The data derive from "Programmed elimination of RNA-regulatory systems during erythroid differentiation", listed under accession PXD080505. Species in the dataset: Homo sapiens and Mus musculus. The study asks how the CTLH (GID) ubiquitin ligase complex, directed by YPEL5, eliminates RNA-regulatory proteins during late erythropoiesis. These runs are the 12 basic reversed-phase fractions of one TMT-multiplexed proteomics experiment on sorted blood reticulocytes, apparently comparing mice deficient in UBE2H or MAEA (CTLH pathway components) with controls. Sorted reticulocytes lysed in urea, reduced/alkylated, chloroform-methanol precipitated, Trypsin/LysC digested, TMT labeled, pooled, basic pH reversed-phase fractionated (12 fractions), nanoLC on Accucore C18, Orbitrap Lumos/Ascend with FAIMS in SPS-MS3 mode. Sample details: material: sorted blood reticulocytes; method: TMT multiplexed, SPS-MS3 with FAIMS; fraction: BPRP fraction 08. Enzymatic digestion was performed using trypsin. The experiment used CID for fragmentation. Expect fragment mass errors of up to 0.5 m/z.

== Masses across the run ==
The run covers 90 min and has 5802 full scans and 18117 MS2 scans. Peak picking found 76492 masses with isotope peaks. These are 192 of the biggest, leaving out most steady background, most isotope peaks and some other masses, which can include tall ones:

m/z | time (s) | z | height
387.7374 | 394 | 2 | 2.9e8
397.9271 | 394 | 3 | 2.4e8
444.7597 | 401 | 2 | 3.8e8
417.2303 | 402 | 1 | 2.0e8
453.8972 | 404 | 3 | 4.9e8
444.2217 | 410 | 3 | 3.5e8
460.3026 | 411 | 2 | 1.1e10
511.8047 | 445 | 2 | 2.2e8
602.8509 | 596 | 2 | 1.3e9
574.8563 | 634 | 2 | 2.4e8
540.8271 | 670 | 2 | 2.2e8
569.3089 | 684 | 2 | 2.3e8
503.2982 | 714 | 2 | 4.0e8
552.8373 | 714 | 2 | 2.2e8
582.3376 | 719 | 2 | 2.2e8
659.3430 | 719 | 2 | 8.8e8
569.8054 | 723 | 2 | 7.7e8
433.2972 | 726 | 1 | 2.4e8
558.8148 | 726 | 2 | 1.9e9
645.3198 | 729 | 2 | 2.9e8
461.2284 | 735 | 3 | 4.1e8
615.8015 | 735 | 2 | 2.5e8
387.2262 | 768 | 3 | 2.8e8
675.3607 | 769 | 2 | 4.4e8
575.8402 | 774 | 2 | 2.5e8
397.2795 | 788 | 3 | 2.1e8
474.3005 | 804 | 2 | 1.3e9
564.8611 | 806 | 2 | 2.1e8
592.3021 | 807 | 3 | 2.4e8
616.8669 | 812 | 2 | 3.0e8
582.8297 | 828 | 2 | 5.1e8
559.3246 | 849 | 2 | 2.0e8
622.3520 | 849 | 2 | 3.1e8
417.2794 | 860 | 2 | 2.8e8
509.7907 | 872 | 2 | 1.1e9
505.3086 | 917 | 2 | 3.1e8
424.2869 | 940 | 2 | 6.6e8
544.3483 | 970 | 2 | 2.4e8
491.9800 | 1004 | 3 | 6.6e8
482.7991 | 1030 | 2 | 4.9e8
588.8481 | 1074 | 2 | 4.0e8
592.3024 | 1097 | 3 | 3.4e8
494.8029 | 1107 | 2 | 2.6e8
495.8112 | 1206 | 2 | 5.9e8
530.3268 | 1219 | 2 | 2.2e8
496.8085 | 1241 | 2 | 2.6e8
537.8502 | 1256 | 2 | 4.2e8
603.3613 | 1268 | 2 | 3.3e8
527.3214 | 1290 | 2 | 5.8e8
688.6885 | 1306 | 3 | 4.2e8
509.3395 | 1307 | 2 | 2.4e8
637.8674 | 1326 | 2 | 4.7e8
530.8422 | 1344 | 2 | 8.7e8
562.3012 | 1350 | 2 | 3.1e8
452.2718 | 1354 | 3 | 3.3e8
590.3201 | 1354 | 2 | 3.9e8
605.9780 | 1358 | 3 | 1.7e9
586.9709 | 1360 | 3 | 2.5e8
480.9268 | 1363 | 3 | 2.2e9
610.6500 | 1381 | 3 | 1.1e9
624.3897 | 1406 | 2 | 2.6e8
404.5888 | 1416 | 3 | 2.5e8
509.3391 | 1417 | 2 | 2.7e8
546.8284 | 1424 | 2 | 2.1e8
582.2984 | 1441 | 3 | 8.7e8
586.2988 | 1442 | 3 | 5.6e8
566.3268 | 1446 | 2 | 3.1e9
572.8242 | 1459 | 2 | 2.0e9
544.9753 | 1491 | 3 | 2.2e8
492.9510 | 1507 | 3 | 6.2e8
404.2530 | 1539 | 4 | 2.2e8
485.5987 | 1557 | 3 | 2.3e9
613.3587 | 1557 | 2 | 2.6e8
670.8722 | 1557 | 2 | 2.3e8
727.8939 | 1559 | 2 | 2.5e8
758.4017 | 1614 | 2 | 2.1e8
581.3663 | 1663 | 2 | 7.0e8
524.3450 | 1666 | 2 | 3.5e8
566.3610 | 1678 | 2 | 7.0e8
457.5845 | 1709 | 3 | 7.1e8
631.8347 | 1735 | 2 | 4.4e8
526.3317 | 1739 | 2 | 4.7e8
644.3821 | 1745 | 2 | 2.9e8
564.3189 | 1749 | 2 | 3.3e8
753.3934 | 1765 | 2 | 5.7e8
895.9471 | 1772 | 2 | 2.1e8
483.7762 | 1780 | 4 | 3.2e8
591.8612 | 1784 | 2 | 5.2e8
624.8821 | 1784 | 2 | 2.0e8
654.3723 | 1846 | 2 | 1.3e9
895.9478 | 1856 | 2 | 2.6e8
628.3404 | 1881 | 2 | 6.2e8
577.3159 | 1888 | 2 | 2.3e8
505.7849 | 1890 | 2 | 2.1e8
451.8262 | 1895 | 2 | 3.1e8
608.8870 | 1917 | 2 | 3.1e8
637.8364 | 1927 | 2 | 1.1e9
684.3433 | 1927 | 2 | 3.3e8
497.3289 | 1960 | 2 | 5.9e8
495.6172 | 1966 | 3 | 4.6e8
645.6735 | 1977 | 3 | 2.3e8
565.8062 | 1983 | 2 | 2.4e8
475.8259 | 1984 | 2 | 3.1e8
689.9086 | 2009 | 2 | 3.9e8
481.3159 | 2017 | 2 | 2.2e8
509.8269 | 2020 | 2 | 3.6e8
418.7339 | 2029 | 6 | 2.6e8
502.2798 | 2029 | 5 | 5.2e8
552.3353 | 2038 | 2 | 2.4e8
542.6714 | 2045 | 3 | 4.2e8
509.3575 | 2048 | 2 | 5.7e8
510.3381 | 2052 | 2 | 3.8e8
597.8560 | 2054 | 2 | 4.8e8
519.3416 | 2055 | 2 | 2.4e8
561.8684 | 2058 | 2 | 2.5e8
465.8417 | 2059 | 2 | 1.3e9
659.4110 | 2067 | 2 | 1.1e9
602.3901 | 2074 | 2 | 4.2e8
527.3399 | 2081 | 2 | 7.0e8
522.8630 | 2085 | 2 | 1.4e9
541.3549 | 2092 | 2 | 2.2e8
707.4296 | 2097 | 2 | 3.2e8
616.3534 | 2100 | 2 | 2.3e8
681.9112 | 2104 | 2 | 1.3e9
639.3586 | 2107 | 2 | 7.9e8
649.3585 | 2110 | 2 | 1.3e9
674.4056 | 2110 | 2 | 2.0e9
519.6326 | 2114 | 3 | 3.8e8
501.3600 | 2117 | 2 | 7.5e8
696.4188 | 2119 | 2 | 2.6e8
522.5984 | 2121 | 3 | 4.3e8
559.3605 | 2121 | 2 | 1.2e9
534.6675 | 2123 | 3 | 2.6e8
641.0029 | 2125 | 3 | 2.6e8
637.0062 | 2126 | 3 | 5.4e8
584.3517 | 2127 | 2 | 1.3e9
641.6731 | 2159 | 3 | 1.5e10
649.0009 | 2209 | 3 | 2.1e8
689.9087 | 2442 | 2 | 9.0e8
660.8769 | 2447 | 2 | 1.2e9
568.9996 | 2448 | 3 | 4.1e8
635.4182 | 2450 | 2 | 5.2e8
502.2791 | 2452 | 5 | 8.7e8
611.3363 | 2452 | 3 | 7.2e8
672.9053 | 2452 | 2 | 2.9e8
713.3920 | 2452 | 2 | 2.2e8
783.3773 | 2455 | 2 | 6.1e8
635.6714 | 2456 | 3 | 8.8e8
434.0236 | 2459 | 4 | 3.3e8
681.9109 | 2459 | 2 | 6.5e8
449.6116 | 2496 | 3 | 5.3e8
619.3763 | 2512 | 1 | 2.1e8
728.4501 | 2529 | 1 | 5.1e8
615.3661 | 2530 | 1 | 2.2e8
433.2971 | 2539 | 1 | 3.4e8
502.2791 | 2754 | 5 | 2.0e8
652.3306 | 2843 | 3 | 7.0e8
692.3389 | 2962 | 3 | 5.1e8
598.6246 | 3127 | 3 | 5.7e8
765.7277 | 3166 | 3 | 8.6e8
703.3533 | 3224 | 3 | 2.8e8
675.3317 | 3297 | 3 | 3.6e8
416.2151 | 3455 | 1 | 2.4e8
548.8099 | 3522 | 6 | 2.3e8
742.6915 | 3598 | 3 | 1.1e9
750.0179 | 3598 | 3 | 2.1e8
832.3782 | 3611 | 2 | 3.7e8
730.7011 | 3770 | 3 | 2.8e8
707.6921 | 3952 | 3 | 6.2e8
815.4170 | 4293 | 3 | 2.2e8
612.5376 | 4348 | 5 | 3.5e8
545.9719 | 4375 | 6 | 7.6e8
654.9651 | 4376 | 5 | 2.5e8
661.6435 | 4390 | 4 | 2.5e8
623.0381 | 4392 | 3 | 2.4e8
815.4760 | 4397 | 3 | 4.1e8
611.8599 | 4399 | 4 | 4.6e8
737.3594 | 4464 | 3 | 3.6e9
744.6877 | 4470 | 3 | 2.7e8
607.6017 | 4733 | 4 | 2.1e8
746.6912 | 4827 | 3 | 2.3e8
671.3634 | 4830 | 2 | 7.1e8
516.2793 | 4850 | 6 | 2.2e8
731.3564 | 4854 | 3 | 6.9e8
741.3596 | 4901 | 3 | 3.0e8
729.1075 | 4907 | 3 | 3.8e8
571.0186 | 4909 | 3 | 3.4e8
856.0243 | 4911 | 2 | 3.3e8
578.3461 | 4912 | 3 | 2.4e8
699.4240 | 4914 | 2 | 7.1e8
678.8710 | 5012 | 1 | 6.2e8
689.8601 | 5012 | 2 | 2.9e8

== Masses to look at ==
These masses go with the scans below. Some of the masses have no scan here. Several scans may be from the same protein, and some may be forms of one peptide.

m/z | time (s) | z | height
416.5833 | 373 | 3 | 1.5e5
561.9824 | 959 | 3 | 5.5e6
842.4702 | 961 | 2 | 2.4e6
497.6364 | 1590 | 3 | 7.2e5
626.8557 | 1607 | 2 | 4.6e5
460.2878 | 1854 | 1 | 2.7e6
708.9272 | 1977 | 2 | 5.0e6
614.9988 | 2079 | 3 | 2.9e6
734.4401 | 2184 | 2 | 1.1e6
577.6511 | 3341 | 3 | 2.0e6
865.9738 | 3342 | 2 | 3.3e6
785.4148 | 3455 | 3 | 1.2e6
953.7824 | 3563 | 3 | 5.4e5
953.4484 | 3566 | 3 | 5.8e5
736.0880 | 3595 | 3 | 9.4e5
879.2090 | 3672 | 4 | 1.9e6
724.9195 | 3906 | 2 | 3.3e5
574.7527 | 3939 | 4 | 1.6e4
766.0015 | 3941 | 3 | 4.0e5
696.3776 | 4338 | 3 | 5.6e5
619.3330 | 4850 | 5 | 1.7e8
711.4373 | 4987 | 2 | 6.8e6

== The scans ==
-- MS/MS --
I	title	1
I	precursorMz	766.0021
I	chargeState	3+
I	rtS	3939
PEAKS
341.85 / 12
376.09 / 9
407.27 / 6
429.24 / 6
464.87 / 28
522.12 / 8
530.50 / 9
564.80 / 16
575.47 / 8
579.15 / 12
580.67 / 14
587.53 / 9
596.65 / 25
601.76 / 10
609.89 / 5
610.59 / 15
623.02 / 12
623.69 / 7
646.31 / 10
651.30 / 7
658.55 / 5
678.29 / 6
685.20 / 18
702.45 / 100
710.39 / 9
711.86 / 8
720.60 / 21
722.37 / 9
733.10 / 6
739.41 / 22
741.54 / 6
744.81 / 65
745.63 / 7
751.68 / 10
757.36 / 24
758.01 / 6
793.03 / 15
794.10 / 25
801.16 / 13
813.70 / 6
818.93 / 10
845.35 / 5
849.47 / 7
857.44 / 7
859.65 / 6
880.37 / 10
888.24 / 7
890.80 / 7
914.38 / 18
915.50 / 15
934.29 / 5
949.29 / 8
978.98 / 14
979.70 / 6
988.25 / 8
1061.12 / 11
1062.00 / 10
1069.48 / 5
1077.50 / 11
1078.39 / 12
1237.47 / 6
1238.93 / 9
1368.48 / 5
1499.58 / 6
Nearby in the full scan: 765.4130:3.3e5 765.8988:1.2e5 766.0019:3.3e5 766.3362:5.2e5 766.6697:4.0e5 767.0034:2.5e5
Putative peptide: (+229.16)-VTHDMDMC(+57.02)YGM(+15.99)MGSLFR [95%]
Peak identities: b6++ 464.87, b11++ 794.10, b10++ 720.60, y11++ 685.20, y8+ 914.38, b15-H2O++ 978.98, y5+ 579.15, b4++ 341.85, y15+++ 623.02, y9+ 1077.50, y6+ 710.39, b7++ or y9-H2O++ 530.50, b15++ 988.25, y4+ 522.12, y7+ 857.44, b12++ 859.65, y10+ 1237.47, b5++ 407.27, y7++ 429.24, y11+ 1368.48

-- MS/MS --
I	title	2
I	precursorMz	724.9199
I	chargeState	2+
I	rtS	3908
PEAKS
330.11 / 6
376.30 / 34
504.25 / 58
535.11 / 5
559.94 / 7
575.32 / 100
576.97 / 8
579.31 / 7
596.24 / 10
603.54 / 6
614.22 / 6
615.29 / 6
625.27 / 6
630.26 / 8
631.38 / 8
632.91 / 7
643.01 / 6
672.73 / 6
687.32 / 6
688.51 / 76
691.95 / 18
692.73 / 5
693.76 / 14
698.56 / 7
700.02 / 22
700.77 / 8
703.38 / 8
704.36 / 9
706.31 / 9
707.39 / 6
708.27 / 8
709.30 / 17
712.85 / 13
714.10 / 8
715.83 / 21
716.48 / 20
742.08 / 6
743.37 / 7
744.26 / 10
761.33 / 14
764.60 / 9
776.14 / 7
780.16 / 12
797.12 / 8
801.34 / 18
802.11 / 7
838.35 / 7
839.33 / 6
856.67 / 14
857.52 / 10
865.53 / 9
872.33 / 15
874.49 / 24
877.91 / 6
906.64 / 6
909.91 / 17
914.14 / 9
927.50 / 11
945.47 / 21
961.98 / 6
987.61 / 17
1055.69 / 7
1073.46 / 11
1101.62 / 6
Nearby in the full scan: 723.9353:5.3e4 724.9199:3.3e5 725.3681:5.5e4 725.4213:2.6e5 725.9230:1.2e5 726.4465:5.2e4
Putative peptide: FSLNDALLAQK(+229.16) [99%]
Peak identities: y3+ 575.32, y4+ 688.51, y2+ 504.25, y1+ 376.30, b8+ 874.49, precursor-H2O++ 715.83, b9+ 945.47, y5+ 801.34, y7+ 987.61, y6+ 872.33, b7+ 761.33, b10+ 1073.46, b9-H2O+ 927.50, b7-NH3+ 744.26, b6-H2O+ 630.26, b7-H2O+ 743.37, y8+ 1101.62, b3-H2O+ 330.11

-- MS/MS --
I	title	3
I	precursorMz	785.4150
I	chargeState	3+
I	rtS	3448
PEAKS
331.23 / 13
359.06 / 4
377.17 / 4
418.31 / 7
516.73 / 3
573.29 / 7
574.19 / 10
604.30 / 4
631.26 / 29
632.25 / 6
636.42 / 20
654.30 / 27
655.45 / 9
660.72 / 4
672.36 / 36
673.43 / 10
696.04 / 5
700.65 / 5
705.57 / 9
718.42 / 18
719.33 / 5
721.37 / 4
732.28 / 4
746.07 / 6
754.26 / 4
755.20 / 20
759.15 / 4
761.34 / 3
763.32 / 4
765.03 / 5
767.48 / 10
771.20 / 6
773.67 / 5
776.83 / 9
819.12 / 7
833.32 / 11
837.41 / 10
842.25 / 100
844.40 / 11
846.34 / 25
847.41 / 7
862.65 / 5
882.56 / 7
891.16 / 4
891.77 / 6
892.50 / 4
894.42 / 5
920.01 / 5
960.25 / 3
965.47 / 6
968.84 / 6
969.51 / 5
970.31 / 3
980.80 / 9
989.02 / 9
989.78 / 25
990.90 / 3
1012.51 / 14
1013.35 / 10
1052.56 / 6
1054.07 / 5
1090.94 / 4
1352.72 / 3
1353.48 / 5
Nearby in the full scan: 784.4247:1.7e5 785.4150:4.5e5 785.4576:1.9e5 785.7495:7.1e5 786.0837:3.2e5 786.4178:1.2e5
Putative peptide: SSTTPVVPAEGLVNGVGASGGVSGVR [90%]
Peak identities: y19++ 842.25, b7+ 672.36, y7+ 631.26, b7-H2O+ 654.30, y22++ 989.78, y10+ 846.34, b16++ 755.20, y8+ 718.42, b23++ 1012.51, y3+ 331.23, b7+ isotope 673.43, y6+ 574.19, b7-H2O+ isotope 655.45, b15++ 705.57, b18++ 819.12, y4+ 418.31, y10+ isotope 847.41, b6+ 573.29, y7+ isotope 632.25, b19++ 862.65, b10+ 969.51, y8+ isotope 719.33, b4-H2O+ 359.06, b4+ 377.17, b14+ 1352.72, b10+ isotope 970.31

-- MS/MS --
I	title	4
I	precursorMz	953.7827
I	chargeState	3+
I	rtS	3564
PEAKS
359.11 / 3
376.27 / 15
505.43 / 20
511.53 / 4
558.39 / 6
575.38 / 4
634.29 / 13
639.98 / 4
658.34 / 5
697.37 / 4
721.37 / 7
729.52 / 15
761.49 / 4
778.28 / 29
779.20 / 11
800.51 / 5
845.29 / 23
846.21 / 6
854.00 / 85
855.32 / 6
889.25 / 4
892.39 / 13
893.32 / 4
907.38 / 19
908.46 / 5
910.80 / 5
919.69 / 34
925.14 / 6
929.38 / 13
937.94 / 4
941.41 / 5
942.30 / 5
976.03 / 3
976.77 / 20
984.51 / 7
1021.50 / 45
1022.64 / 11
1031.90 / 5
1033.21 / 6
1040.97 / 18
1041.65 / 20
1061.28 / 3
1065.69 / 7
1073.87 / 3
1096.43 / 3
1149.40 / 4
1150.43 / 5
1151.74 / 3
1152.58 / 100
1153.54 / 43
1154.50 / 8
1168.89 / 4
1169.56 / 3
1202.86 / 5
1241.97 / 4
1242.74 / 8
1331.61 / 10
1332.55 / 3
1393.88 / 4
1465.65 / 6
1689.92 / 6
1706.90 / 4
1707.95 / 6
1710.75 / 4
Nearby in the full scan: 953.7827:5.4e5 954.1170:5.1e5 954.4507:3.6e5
Putative peptide: (+229.16)-LDLSAYEMPSEDENQEGSEEK(+229.16) as its M+1 isotope [99%]
Peak identities: b8+ 1152.58, y13++ 854.00, b7+ 1021.50, b8+ isotope 1153.54, y14++ 919.69, y5+ 778.28, y13-H2O++ or y13-NH3++ 845.29, y2+ 505.43, b15++ 976.77, y6+ 907.38, b16++ 1040.97, b5+ 729.52, y1+ 376.27, y3+ 634.29, b6+ 892.39, y5+ isotope 779.20, b7+ isotope 1022.64, y16++ 1065.69, y4+ 721.37, b11+ 1465.65, b13++ 855.32, b16-H2O++ 1031.90, b4+ 658.34, y6+ isotope 908.46, y13+ 1706.90, y8++ 575.38, b6+ isotope 893.32, b20++ 1241.97, y9++ 639.98, y8+ 1149.40, y10++ 697.37

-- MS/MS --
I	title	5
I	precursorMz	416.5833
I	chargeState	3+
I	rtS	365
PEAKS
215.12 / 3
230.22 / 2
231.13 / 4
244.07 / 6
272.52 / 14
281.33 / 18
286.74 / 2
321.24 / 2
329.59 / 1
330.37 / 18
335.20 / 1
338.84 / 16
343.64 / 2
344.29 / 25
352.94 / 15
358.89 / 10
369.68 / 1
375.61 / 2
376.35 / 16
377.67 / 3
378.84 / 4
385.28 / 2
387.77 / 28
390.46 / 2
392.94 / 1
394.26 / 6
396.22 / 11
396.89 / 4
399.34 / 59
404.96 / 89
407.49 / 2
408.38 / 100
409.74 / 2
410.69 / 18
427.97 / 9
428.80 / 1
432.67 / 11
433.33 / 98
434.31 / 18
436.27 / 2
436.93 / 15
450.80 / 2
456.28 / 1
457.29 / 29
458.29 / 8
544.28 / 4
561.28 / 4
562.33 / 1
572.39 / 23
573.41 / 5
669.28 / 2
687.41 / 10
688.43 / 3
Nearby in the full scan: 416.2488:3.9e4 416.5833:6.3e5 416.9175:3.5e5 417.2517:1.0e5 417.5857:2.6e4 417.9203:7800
Putative peptide: K(+229.16)VDDQGK(+229.16) [70%] or (+229.16)-KVDDQGK(+229.16) [5%] or other [25%]
Too few site-determining ions to place the modification firmly.
Peak identities (top candidate): b5++ 408.38, y2+ 433.33, b5-H2O++ 399.34, b2+ 457.29, b4++ 344.29, b3+ 572.39, a1+ or y4-NH3++ 330.37, y3++ 281.33, y2+ isotope 434.31, precursor-H2O+++ 410.69, y4++ 338.84, y1+ 376.35, b6++ or y6-H2O++ 436.93, y5++ 396.22, b4+ 687.41, b6-H2O++ 427.97, b2+ isotope 458.29, b3+ isotope 573.41, y3+ 561.28, b4+ isotope 688.43, b3++ 286.74, y3+ isotope 562.33

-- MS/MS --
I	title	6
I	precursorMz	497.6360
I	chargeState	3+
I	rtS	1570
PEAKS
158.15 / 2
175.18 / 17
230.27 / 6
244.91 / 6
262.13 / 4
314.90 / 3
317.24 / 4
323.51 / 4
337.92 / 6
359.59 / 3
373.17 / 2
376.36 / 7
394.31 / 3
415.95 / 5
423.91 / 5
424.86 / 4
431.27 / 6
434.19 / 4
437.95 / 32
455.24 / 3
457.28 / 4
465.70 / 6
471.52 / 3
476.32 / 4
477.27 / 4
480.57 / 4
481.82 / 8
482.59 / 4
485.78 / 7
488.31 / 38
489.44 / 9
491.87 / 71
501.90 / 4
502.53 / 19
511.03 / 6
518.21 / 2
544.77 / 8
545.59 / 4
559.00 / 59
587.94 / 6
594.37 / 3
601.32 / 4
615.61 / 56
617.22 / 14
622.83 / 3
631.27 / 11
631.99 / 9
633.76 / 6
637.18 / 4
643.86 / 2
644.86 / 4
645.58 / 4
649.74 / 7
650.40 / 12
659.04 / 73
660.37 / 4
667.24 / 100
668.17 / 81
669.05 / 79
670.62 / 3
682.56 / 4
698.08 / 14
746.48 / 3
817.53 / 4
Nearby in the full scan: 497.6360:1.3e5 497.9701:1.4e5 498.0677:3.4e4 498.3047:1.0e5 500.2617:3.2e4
Putative peptide: (+229.16)-SK(+229.16)AEELLSR [99%]
Peak identities: b8++ 659.04, precursor-H2O+++ 491.87, b6++ 559.00, b7++ 615.61, y4+ 488.31, b4++ 437.95, b5++ 502.53, y1+ 175.18, y5+ 617.22, y4+ isotope 489.44, y8++ 587.94, y7+ 817.53, y2+ 262.13, b1+ 317.24, y6+ 746.48

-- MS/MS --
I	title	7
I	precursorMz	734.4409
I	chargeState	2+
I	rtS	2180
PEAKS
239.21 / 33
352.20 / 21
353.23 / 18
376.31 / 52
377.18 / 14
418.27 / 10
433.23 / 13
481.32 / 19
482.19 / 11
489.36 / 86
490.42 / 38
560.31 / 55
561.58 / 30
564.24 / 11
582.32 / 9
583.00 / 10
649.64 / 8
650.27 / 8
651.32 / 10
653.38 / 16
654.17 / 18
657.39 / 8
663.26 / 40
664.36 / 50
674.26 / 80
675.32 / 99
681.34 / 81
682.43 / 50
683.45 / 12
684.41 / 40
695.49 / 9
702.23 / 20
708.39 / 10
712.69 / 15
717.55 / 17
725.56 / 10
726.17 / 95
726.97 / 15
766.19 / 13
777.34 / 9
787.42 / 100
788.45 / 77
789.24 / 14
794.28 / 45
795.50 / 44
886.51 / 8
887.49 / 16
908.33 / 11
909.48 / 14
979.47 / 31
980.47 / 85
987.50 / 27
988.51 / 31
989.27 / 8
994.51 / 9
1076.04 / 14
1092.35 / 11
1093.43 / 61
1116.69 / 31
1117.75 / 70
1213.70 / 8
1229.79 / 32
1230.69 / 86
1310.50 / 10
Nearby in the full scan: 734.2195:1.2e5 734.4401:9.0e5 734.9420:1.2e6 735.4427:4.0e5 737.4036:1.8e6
Putative peptide: THIETVINALK(+229.16) [99%]
Peak identities: y5+ 787.42, y2+ 489.36, b6+ 681.34, y3+ 560.31, y1+ 376.31, b7+ 794.28, y10++ 684.41, y2+ isotope 490.42, b2+ 239.21, y9+ 1229.79, y8+ 1116.69, b9+ 979.47, y7+ 987.50, b3+ 352.20, b4+ 481.32, a6+ 653.38, y1+ isotope 377.18, b5-H2O+ 564.24, b8+ 908.33, precursor-H2O++ 725.56, b5+ 582.32, y4-NH3+ 657.39, y6+ 886.51

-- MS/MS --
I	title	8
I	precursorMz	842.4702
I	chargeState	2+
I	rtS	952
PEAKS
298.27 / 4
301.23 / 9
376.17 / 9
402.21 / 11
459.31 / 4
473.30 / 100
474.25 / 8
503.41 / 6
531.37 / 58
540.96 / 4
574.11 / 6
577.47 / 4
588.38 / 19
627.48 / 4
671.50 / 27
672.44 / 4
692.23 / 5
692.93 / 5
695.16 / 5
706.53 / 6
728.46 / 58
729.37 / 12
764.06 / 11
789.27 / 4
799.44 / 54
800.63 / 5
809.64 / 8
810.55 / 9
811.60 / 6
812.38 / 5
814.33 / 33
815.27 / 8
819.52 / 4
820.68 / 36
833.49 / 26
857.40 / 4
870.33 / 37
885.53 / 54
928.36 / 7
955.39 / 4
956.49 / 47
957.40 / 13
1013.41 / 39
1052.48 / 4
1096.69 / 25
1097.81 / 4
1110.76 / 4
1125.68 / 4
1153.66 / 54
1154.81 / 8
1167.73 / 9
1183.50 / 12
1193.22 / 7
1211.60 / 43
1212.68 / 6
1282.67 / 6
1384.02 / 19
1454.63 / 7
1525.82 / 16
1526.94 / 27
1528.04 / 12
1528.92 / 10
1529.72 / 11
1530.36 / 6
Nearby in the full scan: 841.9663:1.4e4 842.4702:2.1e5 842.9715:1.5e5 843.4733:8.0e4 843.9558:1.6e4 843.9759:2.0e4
Putative peptide: (+229.16)-ATEGPEAAGPTPK(+229.16) [99%]
Peak identities: y2+ 473.30, b3+ 531.37, y5+ 728.46, y6+ 799.44, y10+ 1153.66, b7+ 885.53, b8+ 956.49, b11+ 1211.60, b9+ 1013.41, y7+ 870.33, b6+ 814.33, y4+ 671.50, precursor-H2O++ 833.49, y9+ 1096.69, b4+ 588.38, y12+ 1384.02, b8+ isotope 957.40, y5+ isotope 729.37, b2+ 402.21, b1+ 301.23, y1+ 376.17, y10+ isotope 1154.81, b6+ isotope 815.27, y2+ isotope 474.25, y11+ 1282.67, a3+ 503.41, b11+ isotope 1212.68, y6+ isotope 800.63, y10++ 577.47, a7+ 857.40, y4+ isotope 672.44, b10+ 1110.76, y9+ isotope 1097.81

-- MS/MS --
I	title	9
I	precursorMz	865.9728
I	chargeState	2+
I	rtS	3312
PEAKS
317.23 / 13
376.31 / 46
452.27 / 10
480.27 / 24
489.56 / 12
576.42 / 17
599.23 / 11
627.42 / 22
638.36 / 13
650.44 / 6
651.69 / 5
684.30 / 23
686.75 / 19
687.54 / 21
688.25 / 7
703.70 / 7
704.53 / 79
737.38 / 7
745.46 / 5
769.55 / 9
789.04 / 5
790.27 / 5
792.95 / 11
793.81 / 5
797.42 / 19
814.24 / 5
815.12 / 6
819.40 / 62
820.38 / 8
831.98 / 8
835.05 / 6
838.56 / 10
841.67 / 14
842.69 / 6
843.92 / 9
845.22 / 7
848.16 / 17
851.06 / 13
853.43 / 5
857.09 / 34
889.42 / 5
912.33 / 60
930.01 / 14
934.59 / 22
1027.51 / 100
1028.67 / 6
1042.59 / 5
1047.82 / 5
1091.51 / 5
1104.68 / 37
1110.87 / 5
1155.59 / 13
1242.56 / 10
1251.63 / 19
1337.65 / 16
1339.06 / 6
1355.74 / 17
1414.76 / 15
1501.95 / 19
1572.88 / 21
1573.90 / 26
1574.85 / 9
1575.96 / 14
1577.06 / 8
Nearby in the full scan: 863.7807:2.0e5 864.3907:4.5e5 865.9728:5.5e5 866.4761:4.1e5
Putative peptide: (+229.16)-SYFGLDDQSIK(+229.16) [99%]
Peak identities: b7+ 1027.51, y4+ 704.53, y5+ 819.40, b6+ 912.33, y1+ 376.31, y8+ 1104.68, precursor-H2O++ 857.09, b2+ 480.27, b4+ 684.30, y6+ 934.59, b3+ 627.42, y4-NH3+ 687.54, b5+ 797.42, y9+ 1251.63, b10+ 1355.74, y3+ 576.42, b10-H2O+ 1337.65, y10+ 1414.76, b8+ 1155.59, b1+ 317.23, y2+ 489.56, a3+ 599.23, a2+ 452.27, b9+ 1242.56, a5+ 769.55, y5+ isotope 820.38, b7+ isotope 1028.67, y7+ 1047.82

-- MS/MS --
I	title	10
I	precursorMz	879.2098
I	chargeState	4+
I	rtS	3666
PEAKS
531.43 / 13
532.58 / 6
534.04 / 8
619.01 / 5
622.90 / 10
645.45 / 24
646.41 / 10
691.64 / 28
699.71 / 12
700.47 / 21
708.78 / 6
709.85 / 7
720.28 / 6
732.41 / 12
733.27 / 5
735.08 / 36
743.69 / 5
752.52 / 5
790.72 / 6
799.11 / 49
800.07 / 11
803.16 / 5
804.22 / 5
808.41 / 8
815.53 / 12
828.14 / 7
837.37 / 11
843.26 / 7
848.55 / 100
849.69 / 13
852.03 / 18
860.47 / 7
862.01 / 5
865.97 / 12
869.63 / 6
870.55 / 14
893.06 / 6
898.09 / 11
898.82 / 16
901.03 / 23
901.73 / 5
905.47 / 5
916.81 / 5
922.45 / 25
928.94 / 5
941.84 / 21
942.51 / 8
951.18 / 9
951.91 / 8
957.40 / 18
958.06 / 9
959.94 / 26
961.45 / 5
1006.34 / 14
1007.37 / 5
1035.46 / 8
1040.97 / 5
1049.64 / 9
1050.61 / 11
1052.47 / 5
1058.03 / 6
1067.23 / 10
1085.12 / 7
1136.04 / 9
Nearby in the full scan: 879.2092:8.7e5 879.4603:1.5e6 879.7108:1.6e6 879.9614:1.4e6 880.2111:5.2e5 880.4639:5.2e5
Putative peptide: not identified

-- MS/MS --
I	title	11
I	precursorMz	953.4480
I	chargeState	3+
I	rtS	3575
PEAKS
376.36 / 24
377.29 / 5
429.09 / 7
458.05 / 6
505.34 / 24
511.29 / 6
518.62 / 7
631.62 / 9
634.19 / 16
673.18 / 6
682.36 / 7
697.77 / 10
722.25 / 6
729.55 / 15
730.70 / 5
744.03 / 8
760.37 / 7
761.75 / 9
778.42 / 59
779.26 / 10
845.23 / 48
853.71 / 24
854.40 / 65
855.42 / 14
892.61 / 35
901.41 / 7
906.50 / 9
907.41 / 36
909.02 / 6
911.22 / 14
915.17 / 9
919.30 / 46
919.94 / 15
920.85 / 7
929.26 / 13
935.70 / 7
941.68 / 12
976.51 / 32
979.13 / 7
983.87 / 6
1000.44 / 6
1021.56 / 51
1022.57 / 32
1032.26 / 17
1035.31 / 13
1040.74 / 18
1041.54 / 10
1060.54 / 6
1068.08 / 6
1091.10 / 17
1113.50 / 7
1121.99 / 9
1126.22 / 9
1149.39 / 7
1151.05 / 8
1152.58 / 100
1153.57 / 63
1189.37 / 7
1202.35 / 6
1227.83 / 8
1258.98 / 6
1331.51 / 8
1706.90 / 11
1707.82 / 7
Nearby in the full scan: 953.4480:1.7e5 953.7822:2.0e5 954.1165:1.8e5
Putative peptide: (+229.16)-LDLSAYEMPSEDENQEGSEEK(+229.16) [99%]
Peak identities: b8+ 1152.58, b8+ isotope 1153.57, y5+ 778.42, b7+ 1021.56, y14++ 919.30, y6+ 907.41, b6+ 892.61, b15++ 976.51, b7+ isotope 1022.57, y13++ 853.71, y2+ 505.34, y1+ 376.36, b16++ 1040.74, b16-H2O++ 1032.26, y3+ 634.19, b5+ 729.55, y7+ 1035.31, y13+ 1706.90, y5+ isotope 779.26, y10++ 697.77, y11++ 761.75, y13+ isotope 1707.82, y5-H2O+ 760.37, y8+ 1149.39, y7++ 518.62, y15++ 983.87, b17-H2O++ 1060.54, y1+ isotope 377.29, b5+ isotope 730.70

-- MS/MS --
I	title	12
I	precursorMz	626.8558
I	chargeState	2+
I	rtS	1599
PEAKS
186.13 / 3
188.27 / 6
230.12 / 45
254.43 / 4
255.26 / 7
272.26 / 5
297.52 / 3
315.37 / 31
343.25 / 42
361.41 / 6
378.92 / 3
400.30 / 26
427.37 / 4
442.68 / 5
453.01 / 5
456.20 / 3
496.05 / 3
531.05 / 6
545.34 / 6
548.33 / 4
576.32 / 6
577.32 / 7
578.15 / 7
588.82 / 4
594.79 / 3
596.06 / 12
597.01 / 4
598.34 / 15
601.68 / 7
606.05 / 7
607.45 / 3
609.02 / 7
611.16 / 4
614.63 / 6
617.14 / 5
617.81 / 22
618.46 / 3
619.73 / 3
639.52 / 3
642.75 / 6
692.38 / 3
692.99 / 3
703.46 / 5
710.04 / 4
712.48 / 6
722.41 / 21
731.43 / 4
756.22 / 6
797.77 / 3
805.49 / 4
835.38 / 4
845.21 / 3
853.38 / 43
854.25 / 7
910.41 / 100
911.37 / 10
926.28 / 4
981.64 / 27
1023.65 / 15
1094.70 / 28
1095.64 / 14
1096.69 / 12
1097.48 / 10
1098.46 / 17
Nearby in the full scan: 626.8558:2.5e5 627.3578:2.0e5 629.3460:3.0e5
Putative peptide: (+229.16)-IGPPQMQPR [99%]
Peak identities: y8+ 910.41, y7+ 853.38, b1+ 343.25, a1+ 315.37, b7+ 981.64, b2+ or y3+ 400.30, precursor-H2O++ 617.81, b5+ 722.41, y8+ isotope 911.37, y7+ isotope 854.25, b4-H2O+ 576.32, y2+ 272.26

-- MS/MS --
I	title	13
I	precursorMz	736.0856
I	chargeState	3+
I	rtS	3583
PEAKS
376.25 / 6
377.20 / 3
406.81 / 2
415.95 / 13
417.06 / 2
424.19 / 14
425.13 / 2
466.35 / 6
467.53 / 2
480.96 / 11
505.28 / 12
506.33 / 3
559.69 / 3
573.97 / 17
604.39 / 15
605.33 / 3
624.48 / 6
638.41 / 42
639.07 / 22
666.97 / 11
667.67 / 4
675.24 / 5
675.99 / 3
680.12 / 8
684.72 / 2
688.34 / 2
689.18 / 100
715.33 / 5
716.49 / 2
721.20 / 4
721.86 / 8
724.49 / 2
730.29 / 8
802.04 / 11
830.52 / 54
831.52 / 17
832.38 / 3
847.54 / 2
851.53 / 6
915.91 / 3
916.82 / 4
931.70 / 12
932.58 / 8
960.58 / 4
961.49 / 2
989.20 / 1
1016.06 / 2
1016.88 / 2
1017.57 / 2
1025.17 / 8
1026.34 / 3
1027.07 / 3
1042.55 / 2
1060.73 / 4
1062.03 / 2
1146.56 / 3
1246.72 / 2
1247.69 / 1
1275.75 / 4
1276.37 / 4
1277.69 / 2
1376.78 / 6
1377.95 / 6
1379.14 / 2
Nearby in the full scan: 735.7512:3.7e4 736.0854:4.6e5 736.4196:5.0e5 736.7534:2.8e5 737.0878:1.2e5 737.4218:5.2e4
Putative peptide: (+229.16)-K(+229.16)MEIWETPEVEK(+229.16) [99%]
Peak identities: b7++ 689.18, y5+ 830.52, b6++ 638.41, b5++ 573.97, y5+ isotope 831.52, y3+ 604.39, b3++ 424.19, y5++ 415.95, y6+ 931.70, y2+ 505.28, b9++ 802.04, b4++ 480.96, precursor-H2O+++ 730.29, y6++ 466.35, b7+ 1376.78, b7+ isotope 1377.95, y1+ 376.25, b10++ 851.53, y4-H2O+ 715.33, b4+ 960.58, b6+ 1275.75, b5+ 1146.56, b11++ 915.91, y3+ isotope 605.33, y2+ isotope 506.33, y8+ 1246.72, y4-H2O+ isotope 716.49, b4+ isotope 961.49, b3+ 847.54, y8+ isotope 1247.69

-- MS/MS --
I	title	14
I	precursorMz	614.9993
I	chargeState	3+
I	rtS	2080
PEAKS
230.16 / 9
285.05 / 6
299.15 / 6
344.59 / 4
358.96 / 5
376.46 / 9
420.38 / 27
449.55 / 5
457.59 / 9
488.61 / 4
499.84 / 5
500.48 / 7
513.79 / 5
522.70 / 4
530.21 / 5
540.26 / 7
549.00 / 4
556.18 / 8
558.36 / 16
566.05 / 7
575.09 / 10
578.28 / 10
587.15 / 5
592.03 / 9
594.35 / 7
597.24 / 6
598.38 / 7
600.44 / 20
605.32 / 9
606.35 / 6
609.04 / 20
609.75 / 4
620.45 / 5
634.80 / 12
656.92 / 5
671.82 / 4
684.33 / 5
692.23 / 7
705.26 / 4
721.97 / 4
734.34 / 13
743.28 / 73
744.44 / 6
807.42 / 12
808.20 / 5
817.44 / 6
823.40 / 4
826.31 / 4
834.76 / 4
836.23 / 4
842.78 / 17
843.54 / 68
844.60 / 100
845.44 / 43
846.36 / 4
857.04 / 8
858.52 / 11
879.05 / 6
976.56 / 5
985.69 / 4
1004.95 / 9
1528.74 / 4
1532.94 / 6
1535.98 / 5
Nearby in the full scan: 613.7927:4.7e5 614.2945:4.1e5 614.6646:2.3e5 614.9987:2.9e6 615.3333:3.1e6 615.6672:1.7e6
Putative peptide: (+229.16)-ETSSLQELEAQK(+229.16), carrying a sodium ion in place of a proton (+21.982 Da) at an undetermined site [90%]
Peak identities: y11++ 743.28, y5++ 420.38, y11-H2O++ or b11++ 734.34, b4+ or b9++ 634.80, b7+ 1004.95, y1+ 376.46, y8++ 605.32, y7++ 549.00

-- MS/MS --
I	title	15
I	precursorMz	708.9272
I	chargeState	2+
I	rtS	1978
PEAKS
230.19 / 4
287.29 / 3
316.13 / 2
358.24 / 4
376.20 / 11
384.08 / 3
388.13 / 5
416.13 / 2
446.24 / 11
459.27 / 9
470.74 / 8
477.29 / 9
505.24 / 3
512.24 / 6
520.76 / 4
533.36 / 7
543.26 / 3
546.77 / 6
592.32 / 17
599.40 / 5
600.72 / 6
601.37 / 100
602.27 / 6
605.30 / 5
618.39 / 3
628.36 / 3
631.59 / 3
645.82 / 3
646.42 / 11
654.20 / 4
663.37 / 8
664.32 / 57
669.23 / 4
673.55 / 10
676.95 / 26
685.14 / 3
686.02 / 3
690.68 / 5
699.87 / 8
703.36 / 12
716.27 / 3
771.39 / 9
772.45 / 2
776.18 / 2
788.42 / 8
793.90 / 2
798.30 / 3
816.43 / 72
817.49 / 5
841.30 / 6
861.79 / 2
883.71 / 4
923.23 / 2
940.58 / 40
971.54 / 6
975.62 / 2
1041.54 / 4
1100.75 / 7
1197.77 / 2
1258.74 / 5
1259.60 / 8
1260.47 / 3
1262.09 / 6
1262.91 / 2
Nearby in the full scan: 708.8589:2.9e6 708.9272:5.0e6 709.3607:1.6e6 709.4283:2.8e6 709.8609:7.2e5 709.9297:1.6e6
Putative peptide: (+229.16)-SESLGIPQK(+229.16) [99%]
Peak identities: y3+ 601.37, b6+ 816.43, b5+ 703.36, b4+ 646.42, b2+ 446.24, y1+ 376.20, y5+ 771.39, y7-H2O++ 477.29, a6+ 788.42, b3+ 533.36, y8+ 1100.75, y3+ isotope 602.27, y7+ 971.54, b6+ isotope 817.49, b8+ 1041.54, a4+ 618.39, a3+ 505.24, b6-H2O+ 798.30, b4-H2O+ 628.36, y5+ isotope 772.45

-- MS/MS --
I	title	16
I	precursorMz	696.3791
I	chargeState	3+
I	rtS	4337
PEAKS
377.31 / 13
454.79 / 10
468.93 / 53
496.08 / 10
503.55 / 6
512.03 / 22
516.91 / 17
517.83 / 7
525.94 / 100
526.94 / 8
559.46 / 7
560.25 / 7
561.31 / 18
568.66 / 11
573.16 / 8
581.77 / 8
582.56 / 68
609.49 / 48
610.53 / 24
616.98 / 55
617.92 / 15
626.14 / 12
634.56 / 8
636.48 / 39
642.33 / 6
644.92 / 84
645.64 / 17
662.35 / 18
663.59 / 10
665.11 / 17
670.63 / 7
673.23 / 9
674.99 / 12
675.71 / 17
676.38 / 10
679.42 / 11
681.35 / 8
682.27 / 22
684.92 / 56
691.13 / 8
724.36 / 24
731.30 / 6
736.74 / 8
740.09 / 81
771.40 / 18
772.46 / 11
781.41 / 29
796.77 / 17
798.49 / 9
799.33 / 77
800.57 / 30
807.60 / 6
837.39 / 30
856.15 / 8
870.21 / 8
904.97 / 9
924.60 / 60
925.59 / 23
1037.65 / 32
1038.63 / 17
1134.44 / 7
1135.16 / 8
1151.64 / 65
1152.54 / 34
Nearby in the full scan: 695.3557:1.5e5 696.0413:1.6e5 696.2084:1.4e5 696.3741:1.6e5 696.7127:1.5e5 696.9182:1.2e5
Putative peptide: (+229.16)-FLATHHNLSLDIFSSR [99%]
Peak identities: b7++ 525.94, y11++ 644.92, b11++ 740.09, y14++ or b5+ 799.33, b8++ 582.56, y10+ 1151.64, y8+ 924.60, b9-H2O++ 616.98, b6++ 468.93, y5+ or b14+++ 609.49, y10+ isotope 1152.54, y9+ 1037.65, y7+ 837.39, b5-H2O+ 781.41, y6+ 724.36, y8+ isotope 925.59, b10++ 682.27, b3+ 561.31, b4+ 662.35, b12++ 796.77, y9+ isotope 1038.63, b1+ 377.31, b9++ 626.14, y4+ 496.08, b13++ 870.21, y15++ 856.15

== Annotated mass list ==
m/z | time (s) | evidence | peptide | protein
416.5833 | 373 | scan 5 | K(+229.16)VDDQGK(+229.16) (uncertain) | Bpgm, if the peptide is right
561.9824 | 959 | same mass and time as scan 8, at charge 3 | (+229.16)-ATEGPEAAGPTPK(+229.16) | a variant or close relative of Ehbp1l1
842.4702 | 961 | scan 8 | (+229.16)-ATEGPEAAGPTPK(+229.16) | a variant or close relative of Ehbp1l1
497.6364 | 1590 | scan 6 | (+229.16)-SK(+229.16)AEELLSR | Inpp5d
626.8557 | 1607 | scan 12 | (+229.16)-IGPPQMQPR | Ehbp1l1
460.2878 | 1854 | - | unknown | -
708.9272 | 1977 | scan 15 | (+229.16)-SESLGIPQK(+229.16) | Inpp5d
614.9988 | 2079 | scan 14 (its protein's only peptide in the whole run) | (+229.16)-ETSSLQELEAQK(+229.16) with a sodium ion in place of a proton (+21.982 Da) (unlocalised) | Eps15l1 (rests on one peptide)
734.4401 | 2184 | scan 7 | THIETVINALK(+229.16) | Ap2a2
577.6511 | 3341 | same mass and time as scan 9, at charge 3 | (+229.16)-SYFGLDDQSIK(+229.16) | Ifi47
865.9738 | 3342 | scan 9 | (+229.16)-SYFGLDDQSIK(+229.16) | Ifi47
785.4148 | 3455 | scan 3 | SSTTPVVPAEGLVNGVGASGGVSGVR | a variant or close relative of Ehbp1l1
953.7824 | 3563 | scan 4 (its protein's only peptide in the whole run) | (+229.16)-LDLSAYEMPSEDENQEGSEEK(+229.16) as its M+1 isotope | Wdr81 (rests on one peptide)
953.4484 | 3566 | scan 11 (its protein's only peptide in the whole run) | (+229.16)-LDLSAYEMPSEDENQEGSEEK(+229.16) | Wdr81 (rests on one peptide)
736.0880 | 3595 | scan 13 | (+229.16)-K(+229.16)MEIWETPEVEK(+229.16) | Ehbp1l1
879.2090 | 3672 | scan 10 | unknown | -
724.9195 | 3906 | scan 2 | FSLNDALLAQK(+229.16) | Ifi47
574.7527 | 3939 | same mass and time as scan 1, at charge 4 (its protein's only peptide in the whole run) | (+229.16)-VTHDMDMC(+57.02)YGM(+15.99)MGSLFR | Nt5c2 (rests on one peptide)
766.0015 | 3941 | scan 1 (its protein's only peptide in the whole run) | (+229.16)-VTHDMDMC(+57.02)YGM(+15.99)MGSLFR | Nt5c2 (rests on one peptide)
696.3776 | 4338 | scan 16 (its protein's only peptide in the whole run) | (+229.16)-FLATHHNLSLDIFSSR | Apobec3 (rests on one peptide)
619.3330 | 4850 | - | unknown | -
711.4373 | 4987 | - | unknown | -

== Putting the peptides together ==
- Scans 2 and 9: 2 peptides of Interferon gamma inducible protein 47 (Ifi47, Q99M59). These scans cover residues 165-175 and 323-333 of its 420 residues.
- Scans 3, 8, 12 and 13: 4 peptides of EH domain-binding protein 1-like protein 1 (Ehbp1l1, Q99MS7) or of its close relatives.
- Scans 6 and 15: 2 peptides of Phosphatidylinositol 3,4,5-trisphosphate 5-phosphatase 1 (Inpp5d, Q9ES52). These scans cover residues 16-24 and 308-316 of its 1191 residues.